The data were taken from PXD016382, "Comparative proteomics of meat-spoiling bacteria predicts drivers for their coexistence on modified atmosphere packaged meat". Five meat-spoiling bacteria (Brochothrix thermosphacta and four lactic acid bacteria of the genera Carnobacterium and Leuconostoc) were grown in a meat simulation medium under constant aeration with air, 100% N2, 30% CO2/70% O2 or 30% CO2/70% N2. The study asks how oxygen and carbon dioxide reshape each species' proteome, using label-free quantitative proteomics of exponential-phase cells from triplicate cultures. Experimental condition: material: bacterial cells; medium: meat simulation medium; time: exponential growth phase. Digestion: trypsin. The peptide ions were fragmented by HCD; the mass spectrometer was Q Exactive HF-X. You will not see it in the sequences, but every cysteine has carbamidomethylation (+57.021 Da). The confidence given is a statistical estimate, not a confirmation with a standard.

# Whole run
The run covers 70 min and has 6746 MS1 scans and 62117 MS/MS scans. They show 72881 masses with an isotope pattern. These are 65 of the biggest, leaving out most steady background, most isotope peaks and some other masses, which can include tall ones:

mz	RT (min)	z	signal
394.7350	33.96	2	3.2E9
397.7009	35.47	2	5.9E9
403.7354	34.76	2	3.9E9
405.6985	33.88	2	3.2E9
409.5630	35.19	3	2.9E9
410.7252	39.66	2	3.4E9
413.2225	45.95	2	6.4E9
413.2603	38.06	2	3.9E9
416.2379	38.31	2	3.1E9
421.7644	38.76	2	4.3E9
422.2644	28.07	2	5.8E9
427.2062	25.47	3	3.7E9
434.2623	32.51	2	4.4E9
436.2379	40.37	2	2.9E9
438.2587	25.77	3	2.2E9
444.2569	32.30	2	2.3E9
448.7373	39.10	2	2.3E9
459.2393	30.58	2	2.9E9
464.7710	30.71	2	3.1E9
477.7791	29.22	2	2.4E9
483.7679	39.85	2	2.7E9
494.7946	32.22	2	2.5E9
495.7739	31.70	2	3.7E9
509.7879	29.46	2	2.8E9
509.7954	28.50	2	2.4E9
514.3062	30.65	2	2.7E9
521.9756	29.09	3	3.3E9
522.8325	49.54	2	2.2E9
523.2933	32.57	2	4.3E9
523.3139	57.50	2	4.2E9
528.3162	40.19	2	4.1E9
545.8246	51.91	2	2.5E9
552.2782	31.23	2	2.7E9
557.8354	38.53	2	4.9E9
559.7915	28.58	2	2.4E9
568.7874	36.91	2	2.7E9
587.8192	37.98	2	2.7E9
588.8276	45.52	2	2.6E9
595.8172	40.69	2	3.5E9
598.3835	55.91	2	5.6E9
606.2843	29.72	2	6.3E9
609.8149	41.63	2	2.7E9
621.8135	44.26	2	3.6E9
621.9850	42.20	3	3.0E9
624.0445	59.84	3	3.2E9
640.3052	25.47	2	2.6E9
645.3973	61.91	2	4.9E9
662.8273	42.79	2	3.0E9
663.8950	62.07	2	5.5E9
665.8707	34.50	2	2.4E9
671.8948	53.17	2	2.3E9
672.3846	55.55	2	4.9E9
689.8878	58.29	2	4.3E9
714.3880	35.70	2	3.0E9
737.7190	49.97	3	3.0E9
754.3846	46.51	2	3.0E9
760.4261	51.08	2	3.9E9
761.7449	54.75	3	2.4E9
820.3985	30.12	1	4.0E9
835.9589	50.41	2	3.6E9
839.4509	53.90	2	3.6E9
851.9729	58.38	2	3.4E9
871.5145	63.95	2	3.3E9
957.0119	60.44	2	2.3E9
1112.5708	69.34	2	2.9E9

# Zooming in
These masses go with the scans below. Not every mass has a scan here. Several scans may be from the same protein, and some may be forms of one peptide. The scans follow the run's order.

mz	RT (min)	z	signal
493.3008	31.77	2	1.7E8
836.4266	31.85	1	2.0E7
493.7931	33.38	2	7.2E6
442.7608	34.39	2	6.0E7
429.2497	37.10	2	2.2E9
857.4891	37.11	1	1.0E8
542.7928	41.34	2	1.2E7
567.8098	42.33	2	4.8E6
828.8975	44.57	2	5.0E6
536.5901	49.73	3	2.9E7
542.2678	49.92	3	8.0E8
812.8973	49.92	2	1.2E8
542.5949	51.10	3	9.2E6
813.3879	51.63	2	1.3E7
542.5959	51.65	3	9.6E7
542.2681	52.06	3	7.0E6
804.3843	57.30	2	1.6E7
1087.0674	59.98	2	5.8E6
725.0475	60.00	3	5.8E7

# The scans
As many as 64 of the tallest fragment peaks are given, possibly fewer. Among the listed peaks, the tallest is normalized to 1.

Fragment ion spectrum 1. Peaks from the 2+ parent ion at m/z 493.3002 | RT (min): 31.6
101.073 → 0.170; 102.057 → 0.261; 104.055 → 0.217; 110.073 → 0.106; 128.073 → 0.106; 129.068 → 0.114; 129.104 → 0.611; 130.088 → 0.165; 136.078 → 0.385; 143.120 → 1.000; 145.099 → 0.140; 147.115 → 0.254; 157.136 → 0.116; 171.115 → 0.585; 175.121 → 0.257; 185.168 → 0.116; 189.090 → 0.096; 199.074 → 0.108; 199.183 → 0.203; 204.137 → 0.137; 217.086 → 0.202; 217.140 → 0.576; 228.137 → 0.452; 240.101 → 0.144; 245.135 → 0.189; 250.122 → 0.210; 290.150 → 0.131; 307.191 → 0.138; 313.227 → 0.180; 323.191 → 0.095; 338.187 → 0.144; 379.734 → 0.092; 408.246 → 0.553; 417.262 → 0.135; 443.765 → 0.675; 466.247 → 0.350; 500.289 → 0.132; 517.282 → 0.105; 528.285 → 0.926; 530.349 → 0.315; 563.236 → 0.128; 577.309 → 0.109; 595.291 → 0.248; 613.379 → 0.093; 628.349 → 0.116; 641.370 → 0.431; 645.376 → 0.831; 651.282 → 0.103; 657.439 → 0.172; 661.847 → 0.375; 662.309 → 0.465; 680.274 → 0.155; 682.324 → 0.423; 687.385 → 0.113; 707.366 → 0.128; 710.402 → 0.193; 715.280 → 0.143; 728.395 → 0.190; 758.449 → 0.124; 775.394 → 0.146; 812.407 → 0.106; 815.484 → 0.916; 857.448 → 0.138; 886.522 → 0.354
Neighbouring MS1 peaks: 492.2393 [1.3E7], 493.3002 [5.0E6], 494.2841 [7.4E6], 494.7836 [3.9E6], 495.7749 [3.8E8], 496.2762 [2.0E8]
What each peak is: 129.104 is y1-H2O, 130.088 is y1-NH3, 143.120 is a2, 147.115 is y1, 171.115 is b2, 228.137 is b3, 323.191 is y5 2+, 379.734 is y6 2+, 408.246 is y7 2+, 417.262 is y3, 443.765 is y8 2+, 530.349 is y4, 628.349 is y5-NH3, 645.376 is y5, 815.484 is y7, 886.522 is y8
Interpretation: VAGIDINRK
ID confidence: high, 99%
Alternative assignments: -

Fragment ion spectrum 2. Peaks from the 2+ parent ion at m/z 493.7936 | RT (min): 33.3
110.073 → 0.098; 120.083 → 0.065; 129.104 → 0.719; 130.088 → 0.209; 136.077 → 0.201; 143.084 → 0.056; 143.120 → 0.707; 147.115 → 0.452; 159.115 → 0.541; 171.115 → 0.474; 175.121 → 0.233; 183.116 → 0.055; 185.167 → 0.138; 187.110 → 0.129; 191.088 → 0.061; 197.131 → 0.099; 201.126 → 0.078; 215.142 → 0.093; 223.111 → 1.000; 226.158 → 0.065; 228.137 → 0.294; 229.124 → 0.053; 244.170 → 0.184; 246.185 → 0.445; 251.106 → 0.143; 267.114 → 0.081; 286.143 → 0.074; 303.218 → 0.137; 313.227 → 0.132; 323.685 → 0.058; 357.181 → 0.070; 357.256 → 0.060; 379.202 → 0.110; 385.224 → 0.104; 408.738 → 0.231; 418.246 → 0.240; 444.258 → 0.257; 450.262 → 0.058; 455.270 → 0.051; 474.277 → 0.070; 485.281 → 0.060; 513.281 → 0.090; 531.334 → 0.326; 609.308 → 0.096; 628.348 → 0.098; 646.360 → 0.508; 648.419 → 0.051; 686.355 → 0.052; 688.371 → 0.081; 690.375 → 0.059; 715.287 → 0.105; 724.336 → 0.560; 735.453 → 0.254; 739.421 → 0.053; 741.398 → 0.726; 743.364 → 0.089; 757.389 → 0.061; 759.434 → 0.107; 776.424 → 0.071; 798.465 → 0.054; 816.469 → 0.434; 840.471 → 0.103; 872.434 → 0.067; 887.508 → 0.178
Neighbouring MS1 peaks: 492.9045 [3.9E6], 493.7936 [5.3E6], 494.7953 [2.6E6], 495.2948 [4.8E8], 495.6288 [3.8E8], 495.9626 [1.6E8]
Compared with scan 1, this peptide measures about 0.99 Da heavier. Recurring here: that scan's b2, b3 and y1. Moved by the same mass, divided by the ion's charge: that scan's y3 to 418.246, y4 to 531.334, y5 to 646.360, y5 2+ to 323.685, y7 to 816.469.
What each peak is: 129.104 is y1-H2O, 130.088 is y1-NH3, 143.120 is a2, 147.115 is y1, 171.115 is b2, 228.137 is b3, 286.143 is internal GID, 303.218 is y2, 323.685 is y5 2+, 357.181 is internal AGID, 385.224 is internal IN(+0.98)R, 408.738 is y7 2+, 418.246 is y3, 444.258 is y8 2+, 485.281 is precursor-NH3 2+, 531.334 is y4, 628.348 is y5-H2O, 646.360 is y5, 798.465 is y7-H2O, 816.469 is y7, 840.471 is b8, 887.508 is y8
Interpretation: VAGIDIN(+0.98)RK
ID confidence: high, 99%
Alternative assignments: -

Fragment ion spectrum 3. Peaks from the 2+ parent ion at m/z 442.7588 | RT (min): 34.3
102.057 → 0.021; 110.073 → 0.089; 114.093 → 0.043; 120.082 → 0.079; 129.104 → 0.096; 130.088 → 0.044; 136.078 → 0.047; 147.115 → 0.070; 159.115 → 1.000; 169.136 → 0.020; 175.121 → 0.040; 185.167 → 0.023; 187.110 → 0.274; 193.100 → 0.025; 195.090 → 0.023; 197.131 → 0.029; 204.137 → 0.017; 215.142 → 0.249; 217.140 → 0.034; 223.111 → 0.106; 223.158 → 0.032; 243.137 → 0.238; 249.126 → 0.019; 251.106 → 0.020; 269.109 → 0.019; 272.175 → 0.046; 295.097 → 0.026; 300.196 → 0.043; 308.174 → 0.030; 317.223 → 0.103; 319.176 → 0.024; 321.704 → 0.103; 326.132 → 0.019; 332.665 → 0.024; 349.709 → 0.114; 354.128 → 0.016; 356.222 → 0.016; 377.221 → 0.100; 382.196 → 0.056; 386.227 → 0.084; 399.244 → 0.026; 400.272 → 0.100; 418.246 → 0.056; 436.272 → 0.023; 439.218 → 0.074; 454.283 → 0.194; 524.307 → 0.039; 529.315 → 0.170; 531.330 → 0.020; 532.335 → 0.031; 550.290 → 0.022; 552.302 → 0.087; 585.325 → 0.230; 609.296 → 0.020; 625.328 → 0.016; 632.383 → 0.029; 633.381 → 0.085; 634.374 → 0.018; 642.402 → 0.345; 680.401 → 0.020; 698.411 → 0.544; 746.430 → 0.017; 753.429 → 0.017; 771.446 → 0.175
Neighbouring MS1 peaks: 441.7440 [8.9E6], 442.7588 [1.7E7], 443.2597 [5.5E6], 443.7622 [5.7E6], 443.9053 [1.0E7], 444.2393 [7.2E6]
What each peak is: 110.073 is imm. H, 129.104 is y1-H2O, 130.088 is y1-NH3, 147.115 is y1, 159.115 is a2, 187.110 is b2, 195.090 is internal HG, 269.109 is internal MH, 300.196 is b3, 308.174 is internal HGL, 317.223 is y3, 326.132 is internal MHG, 349.709 is y6 2+, 382.196 is internal LMH, 399.244 is y7 2+, 436.272 is y4-H2O, 439.218 is internal LMHG, 454.283 is y4, 550.290 is b5-H2O, 585.325 is y5, 698.411 is y6
Interpretation: SVLMHGLK
ID confidence: high, 99%
Alternative assignments: -

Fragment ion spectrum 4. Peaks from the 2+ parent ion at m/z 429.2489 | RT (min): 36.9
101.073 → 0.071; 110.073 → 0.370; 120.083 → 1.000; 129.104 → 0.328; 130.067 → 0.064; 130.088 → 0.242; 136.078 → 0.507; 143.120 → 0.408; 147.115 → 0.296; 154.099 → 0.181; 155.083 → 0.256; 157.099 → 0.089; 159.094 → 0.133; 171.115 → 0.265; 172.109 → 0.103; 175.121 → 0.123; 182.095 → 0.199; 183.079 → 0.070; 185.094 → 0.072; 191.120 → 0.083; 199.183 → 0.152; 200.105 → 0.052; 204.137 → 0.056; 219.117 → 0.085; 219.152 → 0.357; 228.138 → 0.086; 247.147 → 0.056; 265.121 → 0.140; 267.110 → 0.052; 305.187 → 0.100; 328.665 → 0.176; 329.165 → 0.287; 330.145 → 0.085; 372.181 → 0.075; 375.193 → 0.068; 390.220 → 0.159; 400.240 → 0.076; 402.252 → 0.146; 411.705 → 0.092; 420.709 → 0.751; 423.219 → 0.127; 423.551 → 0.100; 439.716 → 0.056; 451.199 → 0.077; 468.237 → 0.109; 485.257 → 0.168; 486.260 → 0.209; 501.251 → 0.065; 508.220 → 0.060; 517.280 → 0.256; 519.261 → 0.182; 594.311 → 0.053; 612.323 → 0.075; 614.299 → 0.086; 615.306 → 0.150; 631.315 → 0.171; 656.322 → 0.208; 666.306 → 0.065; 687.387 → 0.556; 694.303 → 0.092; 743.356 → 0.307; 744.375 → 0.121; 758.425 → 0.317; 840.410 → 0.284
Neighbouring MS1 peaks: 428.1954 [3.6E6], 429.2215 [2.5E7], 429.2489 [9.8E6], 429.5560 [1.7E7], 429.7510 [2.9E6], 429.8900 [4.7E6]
Compared with scan 1, the neutral mass is about 128.10 Da lighter. The peaks in common include scan 1's b2 and b3. Shifted by that mass: scan 1's y4 to 402.252 (y3 here), y5 to 517.280 (y4 here), y7 to 687.387 (y6 here), y8 to 758.425 (y7 here).
What each peak is: 143.120 is a2, 171.115 is b2, 175.121 is y1, 228.138 is b3, 402.252 is y3, 517.280 is y4, 687.387 is y6, 758.425 is y7
Interpretation: VAGIDINR
ID confidence: fairly high, 90%
Alternative assignments: -
Likely also present: QAFVPSHEGWK (3+), giving 147.115 is y1, 200.105 is b2, 390.220 is y3, 519.261 is y4, 656.322 is y5, 743.356 is y6, 840.410 is y7

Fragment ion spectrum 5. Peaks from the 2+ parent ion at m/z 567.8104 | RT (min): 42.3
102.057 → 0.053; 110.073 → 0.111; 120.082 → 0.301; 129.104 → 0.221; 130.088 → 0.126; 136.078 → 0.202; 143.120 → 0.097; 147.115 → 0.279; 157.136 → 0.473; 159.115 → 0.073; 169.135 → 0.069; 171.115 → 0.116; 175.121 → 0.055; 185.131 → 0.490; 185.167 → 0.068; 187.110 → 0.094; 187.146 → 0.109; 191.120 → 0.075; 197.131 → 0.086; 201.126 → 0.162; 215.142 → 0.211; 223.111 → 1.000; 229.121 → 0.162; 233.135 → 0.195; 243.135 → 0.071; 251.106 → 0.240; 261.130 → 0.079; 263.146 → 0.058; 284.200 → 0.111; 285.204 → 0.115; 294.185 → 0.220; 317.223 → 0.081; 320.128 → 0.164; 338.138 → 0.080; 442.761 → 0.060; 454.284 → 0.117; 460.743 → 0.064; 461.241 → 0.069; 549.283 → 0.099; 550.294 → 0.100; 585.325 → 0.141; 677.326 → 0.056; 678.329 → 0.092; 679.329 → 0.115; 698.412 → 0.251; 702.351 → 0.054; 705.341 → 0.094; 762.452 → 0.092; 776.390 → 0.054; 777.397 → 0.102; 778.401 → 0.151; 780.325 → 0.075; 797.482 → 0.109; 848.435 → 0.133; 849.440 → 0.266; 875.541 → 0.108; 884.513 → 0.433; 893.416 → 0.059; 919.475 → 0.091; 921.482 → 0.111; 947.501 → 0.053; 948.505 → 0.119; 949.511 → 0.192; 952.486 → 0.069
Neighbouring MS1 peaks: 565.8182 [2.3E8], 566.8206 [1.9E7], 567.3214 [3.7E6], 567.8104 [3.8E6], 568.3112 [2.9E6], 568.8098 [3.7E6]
Against scan 3, this peptide measures about 250.10 Da heavier. Recurring here: scan 3's y1, y3, y4, y5 and y6. Shifted by that mass: scan 3's b3 to 550.294 (b5 here).
What each peak is: 110.073 is imm. H, 129.104 is y1-H2O, 130.088 is y1-NH3, 136.078 is imm. Y, 147.115 is y1, 223.111 is a2, 251.106 is b2, 317.223 is y3, 320.128 is b3-H2O, 338.138 is b3, 442.761 is y8 2+, 454.284 is y4, 550.294 is b5, 585.325 is y5, 698.412 is y6, 797.482 is y7, 884.513 is y8
Interpretation: SYSVLMHGLK
ID confidence: high, 99%
Alternative assignments: -

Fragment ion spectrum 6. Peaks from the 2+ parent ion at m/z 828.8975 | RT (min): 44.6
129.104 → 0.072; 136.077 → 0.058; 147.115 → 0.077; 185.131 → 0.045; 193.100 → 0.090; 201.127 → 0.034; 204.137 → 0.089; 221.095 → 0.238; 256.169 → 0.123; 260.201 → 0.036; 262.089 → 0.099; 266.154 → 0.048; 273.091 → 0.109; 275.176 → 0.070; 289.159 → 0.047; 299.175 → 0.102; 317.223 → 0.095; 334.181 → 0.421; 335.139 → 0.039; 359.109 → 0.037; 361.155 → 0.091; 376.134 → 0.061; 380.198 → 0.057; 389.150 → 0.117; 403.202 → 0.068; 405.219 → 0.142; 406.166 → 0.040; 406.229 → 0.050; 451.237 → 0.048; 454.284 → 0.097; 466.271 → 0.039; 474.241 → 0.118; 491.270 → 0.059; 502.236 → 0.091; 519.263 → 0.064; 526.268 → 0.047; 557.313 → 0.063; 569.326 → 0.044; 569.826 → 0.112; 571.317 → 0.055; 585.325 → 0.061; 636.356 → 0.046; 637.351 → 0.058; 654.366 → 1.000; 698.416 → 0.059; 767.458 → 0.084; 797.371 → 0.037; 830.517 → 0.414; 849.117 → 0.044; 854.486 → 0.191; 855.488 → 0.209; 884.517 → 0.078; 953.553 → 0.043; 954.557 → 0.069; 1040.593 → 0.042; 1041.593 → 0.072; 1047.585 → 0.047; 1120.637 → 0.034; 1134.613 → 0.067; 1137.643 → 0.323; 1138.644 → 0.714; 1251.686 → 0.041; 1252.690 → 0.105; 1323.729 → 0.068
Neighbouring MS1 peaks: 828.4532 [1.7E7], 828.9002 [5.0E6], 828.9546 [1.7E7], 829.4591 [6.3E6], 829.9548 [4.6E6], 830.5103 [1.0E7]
Against scan 5, this peptide measures about 522.17 Da heavier. Shared peaks include scan 5's y1, y3, y4, y5, y6 and y8.
What each peak is: 129.104 is y1-H2O, 136.077 is imm. Y, 147.115 is y1, 260.201 is y2, 262.089 is b2, 317.223 is y3, 359.109 is b3-NH3, 376.134 is b3, 454.284 is y4, 585.325 is y5, 698.416 is y6, 884.517 is y8, 1047.585 is y9, 1134.613 is y10
Interpretation: M(+15.99)NNM(+15.99)SYSVLMHGLK
ID confidence: fairly high, 90%
Alternative assignments: -
Likely also present: GYIANPSVSLPPNAAGK (2+), giving 204.137 is y2, 221.095 is b2, 275.176 is y3, 334.181 is b3, 405.219 is b4, 519.263 is b5, 557.313 is y6, 654.366 is y7, 854.486 is y9, 953.553 is y10, 1040.593 is y11, 1137.643 is y12, 1251.686 is y13

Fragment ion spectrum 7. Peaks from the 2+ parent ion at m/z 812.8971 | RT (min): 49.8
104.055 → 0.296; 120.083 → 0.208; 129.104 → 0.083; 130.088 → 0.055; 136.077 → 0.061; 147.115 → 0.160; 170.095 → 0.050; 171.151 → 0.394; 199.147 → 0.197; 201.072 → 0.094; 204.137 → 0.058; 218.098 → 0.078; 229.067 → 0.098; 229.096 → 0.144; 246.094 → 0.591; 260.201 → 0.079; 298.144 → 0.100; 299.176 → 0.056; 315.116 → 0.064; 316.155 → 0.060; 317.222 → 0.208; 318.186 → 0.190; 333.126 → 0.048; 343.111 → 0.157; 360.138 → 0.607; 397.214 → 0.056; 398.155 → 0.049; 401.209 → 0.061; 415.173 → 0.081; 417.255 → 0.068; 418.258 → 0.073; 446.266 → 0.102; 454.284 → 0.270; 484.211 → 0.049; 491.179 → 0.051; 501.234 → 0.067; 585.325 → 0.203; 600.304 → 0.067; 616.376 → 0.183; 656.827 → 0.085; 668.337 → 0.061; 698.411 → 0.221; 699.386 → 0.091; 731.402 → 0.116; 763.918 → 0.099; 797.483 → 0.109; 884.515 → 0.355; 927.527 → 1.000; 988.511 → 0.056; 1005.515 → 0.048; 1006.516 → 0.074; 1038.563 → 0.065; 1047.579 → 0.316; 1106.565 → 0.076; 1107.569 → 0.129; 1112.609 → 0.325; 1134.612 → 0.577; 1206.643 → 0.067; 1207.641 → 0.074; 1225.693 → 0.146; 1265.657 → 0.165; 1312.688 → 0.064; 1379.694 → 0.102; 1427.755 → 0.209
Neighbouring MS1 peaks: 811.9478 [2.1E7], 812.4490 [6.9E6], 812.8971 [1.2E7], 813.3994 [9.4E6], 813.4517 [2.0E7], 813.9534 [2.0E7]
Compared with scan 6, this peptide measures about 32.00 Da lighter. Recurring here: that scan's y2, y3, y4, y5, y6, y8, y9 and y10.
What each peak is: 104.055 is imm. M, 129.104 is y1-H2O, 130.088 is y1-NH3, 136.077 is imm. Y, 147.115 is y1, 218.098 is a2, 229.067 is b2-NH3, 229.096 is internal NN, 246.094 is b2, 260.201 is y2, 315.116 is internal NMS-H2O, 317.222 is y3, 333.126 is internal NMS, 343.111 is b3-NH3, 360.138 is b3, 454.284 is y4, 491.179 is b4, 585.325 is y5, 698.411 is y6, 797.483 is y7, 884.515 is y8, 1047.579 is y9, 1134.612 is y10, 1265.657 is y11, 1379.694 is y12
Interpretation: MNNMSYSVLMHGLK
ID confidence: high, 99%
Alternative assignments: -

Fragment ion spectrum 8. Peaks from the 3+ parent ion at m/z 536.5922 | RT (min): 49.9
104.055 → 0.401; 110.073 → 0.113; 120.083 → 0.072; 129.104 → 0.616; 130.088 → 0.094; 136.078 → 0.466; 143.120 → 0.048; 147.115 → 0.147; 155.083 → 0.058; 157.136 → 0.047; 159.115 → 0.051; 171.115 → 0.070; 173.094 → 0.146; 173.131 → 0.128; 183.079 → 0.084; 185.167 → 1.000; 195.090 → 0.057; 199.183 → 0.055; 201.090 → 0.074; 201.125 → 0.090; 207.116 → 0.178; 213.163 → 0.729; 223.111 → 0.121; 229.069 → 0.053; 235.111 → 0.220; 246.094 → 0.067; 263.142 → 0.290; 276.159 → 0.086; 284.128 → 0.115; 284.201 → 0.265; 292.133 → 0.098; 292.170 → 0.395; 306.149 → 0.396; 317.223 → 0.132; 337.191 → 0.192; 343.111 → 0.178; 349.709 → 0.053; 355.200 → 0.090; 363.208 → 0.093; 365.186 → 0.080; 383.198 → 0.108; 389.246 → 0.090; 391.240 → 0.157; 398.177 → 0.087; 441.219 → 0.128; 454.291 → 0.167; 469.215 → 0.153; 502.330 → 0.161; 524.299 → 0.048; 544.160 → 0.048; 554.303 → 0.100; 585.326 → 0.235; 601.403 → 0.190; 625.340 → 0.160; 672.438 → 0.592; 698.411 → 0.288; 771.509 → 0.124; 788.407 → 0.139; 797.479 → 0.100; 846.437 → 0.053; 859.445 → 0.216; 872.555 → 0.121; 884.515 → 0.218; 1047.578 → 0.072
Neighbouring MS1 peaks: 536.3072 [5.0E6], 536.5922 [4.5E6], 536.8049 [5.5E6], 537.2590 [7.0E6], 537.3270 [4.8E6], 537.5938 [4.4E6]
Relative to scan 7, this peptide measures about 17.02 Da lighter. Recurring here: scan 7's b2, y1, y3, y5, y6, y7, y8 and y9. Moved by the same mass: scan 7's b3 to 343.111.
What each peak is: 104.055 is imm. M, 110.073 is imm. H, 129.104 is y1-H2O, 130.088 is y1-NH3, 136.078 is imm. Y, 147.115 is y1, 159.115 is y3 2+, 229.069 is b2-NH3, 246.094 is b2, 317.223 is y3, 343.111 is b3, 349.709 is y6 2+, 524.299 is y9 2+, 544.160 is b5-NH3, 585.326 is y5, 698.411 is y6, 797.479 is y7, 884.515 is y8, 1047.578 is y9
Interpretation: MNN(-17.03)MSYSVLMHGLK
ID confidence: medium, 65%
Alternative assignments: MN(-17.03)NMSYSVLMHGLK (very low, 5%); none of these (very low, 30%)
The doubt is over which residue is modified.

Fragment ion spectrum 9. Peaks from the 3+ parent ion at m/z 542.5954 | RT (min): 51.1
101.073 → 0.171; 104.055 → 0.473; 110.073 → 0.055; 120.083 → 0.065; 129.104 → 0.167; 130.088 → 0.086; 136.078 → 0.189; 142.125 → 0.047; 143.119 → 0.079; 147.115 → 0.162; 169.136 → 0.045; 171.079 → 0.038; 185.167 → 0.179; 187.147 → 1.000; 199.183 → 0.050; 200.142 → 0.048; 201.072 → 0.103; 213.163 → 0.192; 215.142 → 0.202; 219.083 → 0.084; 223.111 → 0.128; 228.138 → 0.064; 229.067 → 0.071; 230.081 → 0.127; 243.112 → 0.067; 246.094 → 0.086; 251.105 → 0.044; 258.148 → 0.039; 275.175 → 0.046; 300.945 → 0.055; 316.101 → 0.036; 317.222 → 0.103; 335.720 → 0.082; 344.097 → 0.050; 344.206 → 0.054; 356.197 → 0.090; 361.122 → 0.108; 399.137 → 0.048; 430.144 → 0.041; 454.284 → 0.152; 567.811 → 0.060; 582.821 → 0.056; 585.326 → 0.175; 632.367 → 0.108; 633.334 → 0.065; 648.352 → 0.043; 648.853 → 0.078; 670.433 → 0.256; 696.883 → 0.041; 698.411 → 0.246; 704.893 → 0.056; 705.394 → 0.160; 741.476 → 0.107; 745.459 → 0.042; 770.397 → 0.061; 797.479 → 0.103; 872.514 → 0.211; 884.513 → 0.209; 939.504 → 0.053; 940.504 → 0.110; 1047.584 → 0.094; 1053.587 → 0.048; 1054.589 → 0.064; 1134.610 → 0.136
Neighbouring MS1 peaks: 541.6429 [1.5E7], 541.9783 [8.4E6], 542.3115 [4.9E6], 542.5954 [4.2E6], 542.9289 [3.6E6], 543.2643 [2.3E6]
Compared with scan 7, this peptide measures about 0.98 Da heavier. Shared peaks include scan 7's y3, y4, y5, y6, y7, y8, y9 and y10. Shifted by that mass: scan 7's b3 to 361.122.
What each peak is: 104.055 is imm. M, 110.073 is imm. H, 129.104 is y1-H2O, 130.088 is y1-NH3, 136.078 is imm. Y, 147.115 is y1, 229.067 is b2-NH3, 246.094 is b2, 317.222 is y3, 344.097 is b3-NH3, 344.206 is internal VLM, 361.122 is b3, 454.284 is y4, 567.811 is y10 2+, 585.326 is y5, 633.334 is y11 2+, 698.411 is y6, 797.479 is y7, 884.513 is y8, 1047.584 is y9, 1134.610 is y10
Interpretation: MNN(+0.98)MSYSVLMHGLK
ID confidence: fairly high, 95%
Alternative assignments: -

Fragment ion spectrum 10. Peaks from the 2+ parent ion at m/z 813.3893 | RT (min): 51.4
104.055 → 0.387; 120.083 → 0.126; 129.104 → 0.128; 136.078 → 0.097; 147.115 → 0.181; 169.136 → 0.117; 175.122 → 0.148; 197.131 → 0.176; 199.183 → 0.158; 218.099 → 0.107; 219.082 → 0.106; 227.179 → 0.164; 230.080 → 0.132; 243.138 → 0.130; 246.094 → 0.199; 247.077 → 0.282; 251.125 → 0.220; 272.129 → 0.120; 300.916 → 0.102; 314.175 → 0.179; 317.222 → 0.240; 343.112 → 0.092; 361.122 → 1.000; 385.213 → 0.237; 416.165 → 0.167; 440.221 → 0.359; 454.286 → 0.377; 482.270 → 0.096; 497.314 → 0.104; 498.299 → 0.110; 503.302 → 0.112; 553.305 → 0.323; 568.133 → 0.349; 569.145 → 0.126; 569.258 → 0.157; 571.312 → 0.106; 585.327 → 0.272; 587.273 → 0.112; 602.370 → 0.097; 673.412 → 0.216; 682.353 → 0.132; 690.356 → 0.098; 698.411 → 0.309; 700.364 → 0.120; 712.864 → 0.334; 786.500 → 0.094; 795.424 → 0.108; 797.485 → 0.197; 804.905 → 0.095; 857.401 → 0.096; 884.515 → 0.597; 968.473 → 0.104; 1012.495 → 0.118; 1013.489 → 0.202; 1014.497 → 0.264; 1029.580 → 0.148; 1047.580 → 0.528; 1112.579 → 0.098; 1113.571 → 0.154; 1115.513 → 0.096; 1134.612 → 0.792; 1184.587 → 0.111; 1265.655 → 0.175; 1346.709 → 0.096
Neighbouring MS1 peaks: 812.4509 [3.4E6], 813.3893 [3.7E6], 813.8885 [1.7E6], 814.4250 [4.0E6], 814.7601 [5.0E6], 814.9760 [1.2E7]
Same neutral mass as scan 9, at another charge and at about the same time. A modification may sit on another residue here, which would move the fragments between the two sites. The peaks in common include scan 9's y3, y4, y5, y6, y7, y8, y9 and y10.
What each peak is: 104.055 is imm. M, 129.104 is y1-H2O, 136.078 is imm. Y, 147.115 is y1, 218.099 is internal NM-CO, 219.082 is a2, 230.080 is internal N(+0.98)N, 246.094 is internal NM, 247.077 is b2, 317.222 is y3, 343.112 is b3-H2O, 361.122 is b3, 454.286 is y4, 585.327 is y5, 690.356 is y12 2+, 698.411 is y6, 797.485 is y7, 884.515 is y8, 1047.580 is y9, 1134.612 is y10, 1265.655 is y11
Interpretation: MN(+0.98)NMSYSVLMHGLK
ID confidence: fairly high, 90%
Alternative assignments: MNN(+0.98)MSYSVLMHGLK (very low, 5%)
The doubt is over which residue is modified.

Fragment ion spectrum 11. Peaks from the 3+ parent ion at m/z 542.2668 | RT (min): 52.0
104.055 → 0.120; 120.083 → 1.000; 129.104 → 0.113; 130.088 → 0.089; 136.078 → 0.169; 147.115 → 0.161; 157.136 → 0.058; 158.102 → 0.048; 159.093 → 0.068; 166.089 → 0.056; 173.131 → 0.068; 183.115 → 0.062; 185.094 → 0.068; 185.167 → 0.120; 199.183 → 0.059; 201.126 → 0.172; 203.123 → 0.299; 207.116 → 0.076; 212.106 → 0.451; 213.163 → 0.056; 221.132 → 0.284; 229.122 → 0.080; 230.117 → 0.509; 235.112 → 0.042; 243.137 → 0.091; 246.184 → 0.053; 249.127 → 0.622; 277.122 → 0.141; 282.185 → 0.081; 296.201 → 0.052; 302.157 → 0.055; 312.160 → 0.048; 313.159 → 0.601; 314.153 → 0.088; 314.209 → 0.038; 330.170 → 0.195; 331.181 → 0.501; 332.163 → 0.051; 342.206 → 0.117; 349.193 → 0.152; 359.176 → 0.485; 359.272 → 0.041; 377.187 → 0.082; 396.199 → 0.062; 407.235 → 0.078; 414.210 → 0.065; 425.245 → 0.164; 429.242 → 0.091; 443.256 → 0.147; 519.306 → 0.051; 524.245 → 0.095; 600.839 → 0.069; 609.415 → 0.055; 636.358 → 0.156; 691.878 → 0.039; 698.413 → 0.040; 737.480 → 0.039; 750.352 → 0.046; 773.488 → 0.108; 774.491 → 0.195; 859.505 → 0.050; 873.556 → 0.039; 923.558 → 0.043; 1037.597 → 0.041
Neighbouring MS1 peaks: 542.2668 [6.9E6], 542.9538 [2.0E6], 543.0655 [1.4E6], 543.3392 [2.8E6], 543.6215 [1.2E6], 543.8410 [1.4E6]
What each peak is: 104.055 is imm. M, 130.088 is y1-NH3, 136.078 is imm. Y, 147.115 is y1, 698.413 is y6
Interpretation: MNNMSYSVLMHGLK
ID confidence: low, 60%
Alternative assignments: none of these (low, 40%)

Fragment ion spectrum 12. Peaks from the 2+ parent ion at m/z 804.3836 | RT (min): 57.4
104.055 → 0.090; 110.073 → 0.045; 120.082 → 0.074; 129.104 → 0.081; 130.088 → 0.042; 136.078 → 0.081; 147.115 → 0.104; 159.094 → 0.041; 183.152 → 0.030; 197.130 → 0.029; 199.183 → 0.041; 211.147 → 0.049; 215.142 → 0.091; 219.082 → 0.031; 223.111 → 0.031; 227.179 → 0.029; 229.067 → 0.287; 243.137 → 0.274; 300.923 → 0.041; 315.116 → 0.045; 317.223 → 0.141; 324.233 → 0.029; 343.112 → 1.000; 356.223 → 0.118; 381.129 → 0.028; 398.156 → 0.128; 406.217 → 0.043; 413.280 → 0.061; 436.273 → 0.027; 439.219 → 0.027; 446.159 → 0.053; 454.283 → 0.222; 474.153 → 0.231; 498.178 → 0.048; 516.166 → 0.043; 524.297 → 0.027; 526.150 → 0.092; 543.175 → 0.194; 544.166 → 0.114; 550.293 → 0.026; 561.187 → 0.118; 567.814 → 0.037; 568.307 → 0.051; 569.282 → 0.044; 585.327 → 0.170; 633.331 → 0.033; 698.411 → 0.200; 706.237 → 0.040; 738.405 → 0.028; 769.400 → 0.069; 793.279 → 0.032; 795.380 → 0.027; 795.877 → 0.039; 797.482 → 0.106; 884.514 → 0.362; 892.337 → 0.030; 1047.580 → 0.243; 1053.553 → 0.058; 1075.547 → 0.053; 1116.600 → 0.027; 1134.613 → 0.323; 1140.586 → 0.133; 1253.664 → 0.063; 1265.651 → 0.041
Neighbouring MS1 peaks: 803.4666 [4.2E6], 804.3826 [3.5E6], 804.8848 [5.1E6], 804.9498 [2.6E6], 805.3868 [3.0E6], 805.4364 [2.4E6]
Compared with scan 7, the neutral mass is about 17.03 Da lighter. The peaks in common include that scan's y4, y5, y6, y7, y8, y9, y10 and y11. Shifted by that mass: scan 7's b2 to 229.067, b3 to 343.112, b4 to 474.153.
What each peak is: 104.055 is imm. M, 110.073 is imm. H, 129.104 is y1-H2O, 130.088 is y1-NH3, 136.078 is imm. Y, 147.115 is y1, 219.082 is internal MS, 229.067 is b2, 315.116 is a3, 317.223 is y3, 343.112 is b3, 436.273 is y4-H2O, 439.219 is internal LMHG, 446.159 is a4, 454.283 is y4, 474.153 is b4, 524.297 is y9 2+, 543.175 is b5-H2O, 544.166 is b5-NH3, 561.187 is b5, 567.814 is y10 2+, 585.327 is y5, 633.331 is y11 2+, 698.411 is y6, 706.237 is b6-H2O, 793.279 is b7-H2O, 795.380 is precursor-H2O 2+, 795.877 is precursor-NH3 2+, 797.482 is y7, 884.514 is y8, 892.337 is b8-H2O, 1047.580 is y9, 1116.600 is y10-H2O, 1134.613 is y10, 1265.651 is y11
Interpretation: MN(-17.03)NMSYSVLMHGLK
ID confidence: medium, 65%
Alternative assignments: MNN(-17.03)MSYSVLMHGLK (very low, 5%); none of these (very low, 30%)
The doubt is over which residue is modified.

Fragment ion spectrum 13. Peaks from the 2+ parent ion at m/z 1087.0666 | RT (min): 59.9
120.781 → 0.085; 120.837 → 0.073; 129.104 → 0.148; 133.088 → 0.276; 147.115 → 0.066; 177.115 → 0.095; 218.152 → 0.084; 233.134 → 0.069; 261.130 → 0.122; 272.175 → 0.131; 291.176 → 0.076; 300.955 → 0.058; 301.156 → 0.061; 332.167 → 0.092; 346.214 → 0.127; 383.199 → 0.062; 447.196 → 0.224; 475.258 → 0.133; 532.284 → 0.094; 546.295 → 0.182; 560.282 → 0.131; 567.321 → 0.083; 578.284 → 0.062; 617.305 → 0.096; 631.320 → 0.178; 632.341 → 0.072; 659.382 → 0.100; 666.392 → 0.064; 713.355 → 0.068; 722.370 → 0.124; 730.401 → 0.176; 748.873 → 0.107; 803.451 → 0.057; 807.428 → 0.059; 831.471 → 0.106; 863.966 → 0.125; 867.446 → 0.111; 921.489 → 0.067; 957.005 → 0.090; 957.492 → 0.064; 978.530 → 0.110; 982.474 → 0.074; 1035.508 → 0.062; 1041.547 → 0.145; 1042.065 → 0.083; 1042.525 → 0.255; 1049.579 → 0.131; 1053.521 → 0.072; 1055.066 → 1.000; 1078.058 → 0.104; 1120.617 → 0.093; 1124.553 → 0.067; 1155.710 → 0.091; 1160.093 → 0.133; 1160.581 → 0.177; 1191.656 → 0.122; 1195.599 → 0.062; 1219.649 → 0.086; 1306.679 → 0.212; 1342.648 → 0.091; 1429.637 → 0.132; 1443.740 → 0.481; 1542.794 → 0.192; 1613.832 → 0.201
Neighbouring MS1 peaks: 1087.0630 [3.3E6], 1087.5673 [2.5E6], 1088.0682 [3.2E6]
What each peak is: 129.104 is y1-H2O, 147.115 is y1, 218.152 is y2, 233.134 is a2, 261.130 is b2, 332.167 is b3, 346.214 is y3, 383.199 is b4-CH4SO, 447.196 is b4, 475.258 is y4, 532.284 is a5, 546.295 is y5, 560.282 is b5, 567.321 is b6-CH4SO, 631.320 is b6, 659.382 is y6, 666.392 is b7-CH4SO, 713.355 is b14-H2O 2+, 722.370 is y14 2+, 730.401 is b7, 748.873 is b15-H2O 2+, 803.451 is b8-CH4SO, 807.428 is y16 2+, 831.471 is y8, 863.966 is y17 2+, 867.446 is b8, 921.489 is y18 2+, 957.005 is y19 2+, 978.530 is y9, 982.474 is b9, 1035.508 is b10-H2O, 1049.579 is y10, 1053.521 is b10, 1055.066 is precursor-CH4SO 2+, 1078.058 is precursor-H2O 2+, 1120.617 is y11, 1124.553 is b11, 1191.656 is y12, 1195.599 is b12, 1306.679 is y13, 1342.648 is b13, 1443.740 is y14, 1542.794 is y15, 1613.832 is y16
Interpretation: M(+15.99)LADIAVHDAAAFTALAEQAK
ID confidence: high, 99%
Alternative assignments: -

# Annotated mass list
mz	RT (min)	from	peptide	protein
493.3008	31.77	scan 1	VAGIDINRK	rplT
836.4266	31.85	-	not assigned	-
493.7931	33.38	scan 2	VAGIDIN(+0.98)RK	rplT
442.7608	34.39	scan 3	SVLMHGLK	rplT
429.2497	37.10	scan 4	VAGIDINR	rplT
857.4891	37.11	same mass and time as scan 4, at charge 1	VAGIDINR	rplT
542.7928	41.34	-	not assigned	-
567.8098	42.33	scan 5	SYSVLMHGLK	rplT
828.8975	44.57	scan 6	M(+15.99)NNM(+15.99)SYSVLMHGLK	rplT
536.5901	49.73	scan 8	MNN(-17.03)MSYSVLMHGLK (uncertain)	rplT, if the peptide is right
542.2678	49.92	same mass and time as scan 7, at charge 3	MNNMSYSVLMHGLK	rplT
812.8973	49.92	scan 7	MNNMSYSVLMHGLK	rplT
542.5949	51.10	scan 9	MNN(+0.98)MSYSVLMHGLK	rplT
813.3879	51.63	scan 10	MN(+0.98)NMSYSVLMHGLK (site uncertain)	rplT
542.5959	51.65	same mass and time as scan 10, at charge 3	MN(+0.98)NMSYSVLMHGLK (site uncertain)	rplT
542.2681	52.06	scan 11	MNNMSYSVLMHGLK (uncertain)	rplT, if the peptide is right
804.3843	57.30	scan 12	MN(-17.03)NMSYSVLMHGLK (uncertain)	rplT, if the peptide is right
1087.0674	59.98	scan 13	M(+15.99)LADIAVHDAAAFTALAEQAK	rplT
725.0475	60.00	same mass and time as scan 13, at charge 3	M(+15.99)LADIAVHDAAAFTALAEQAK	rplT

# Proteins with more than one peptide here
- Scans 1, 2, 3, 4, 5, 6, 7, 9, 10 and 13: 6 peptides of Large ribosomal subunit protein bL20 (rplT, A0A2R7ZZB3). These scans cover residues 71-114 of its 119 residues. Scans 8, 11 and 12 may belong here too.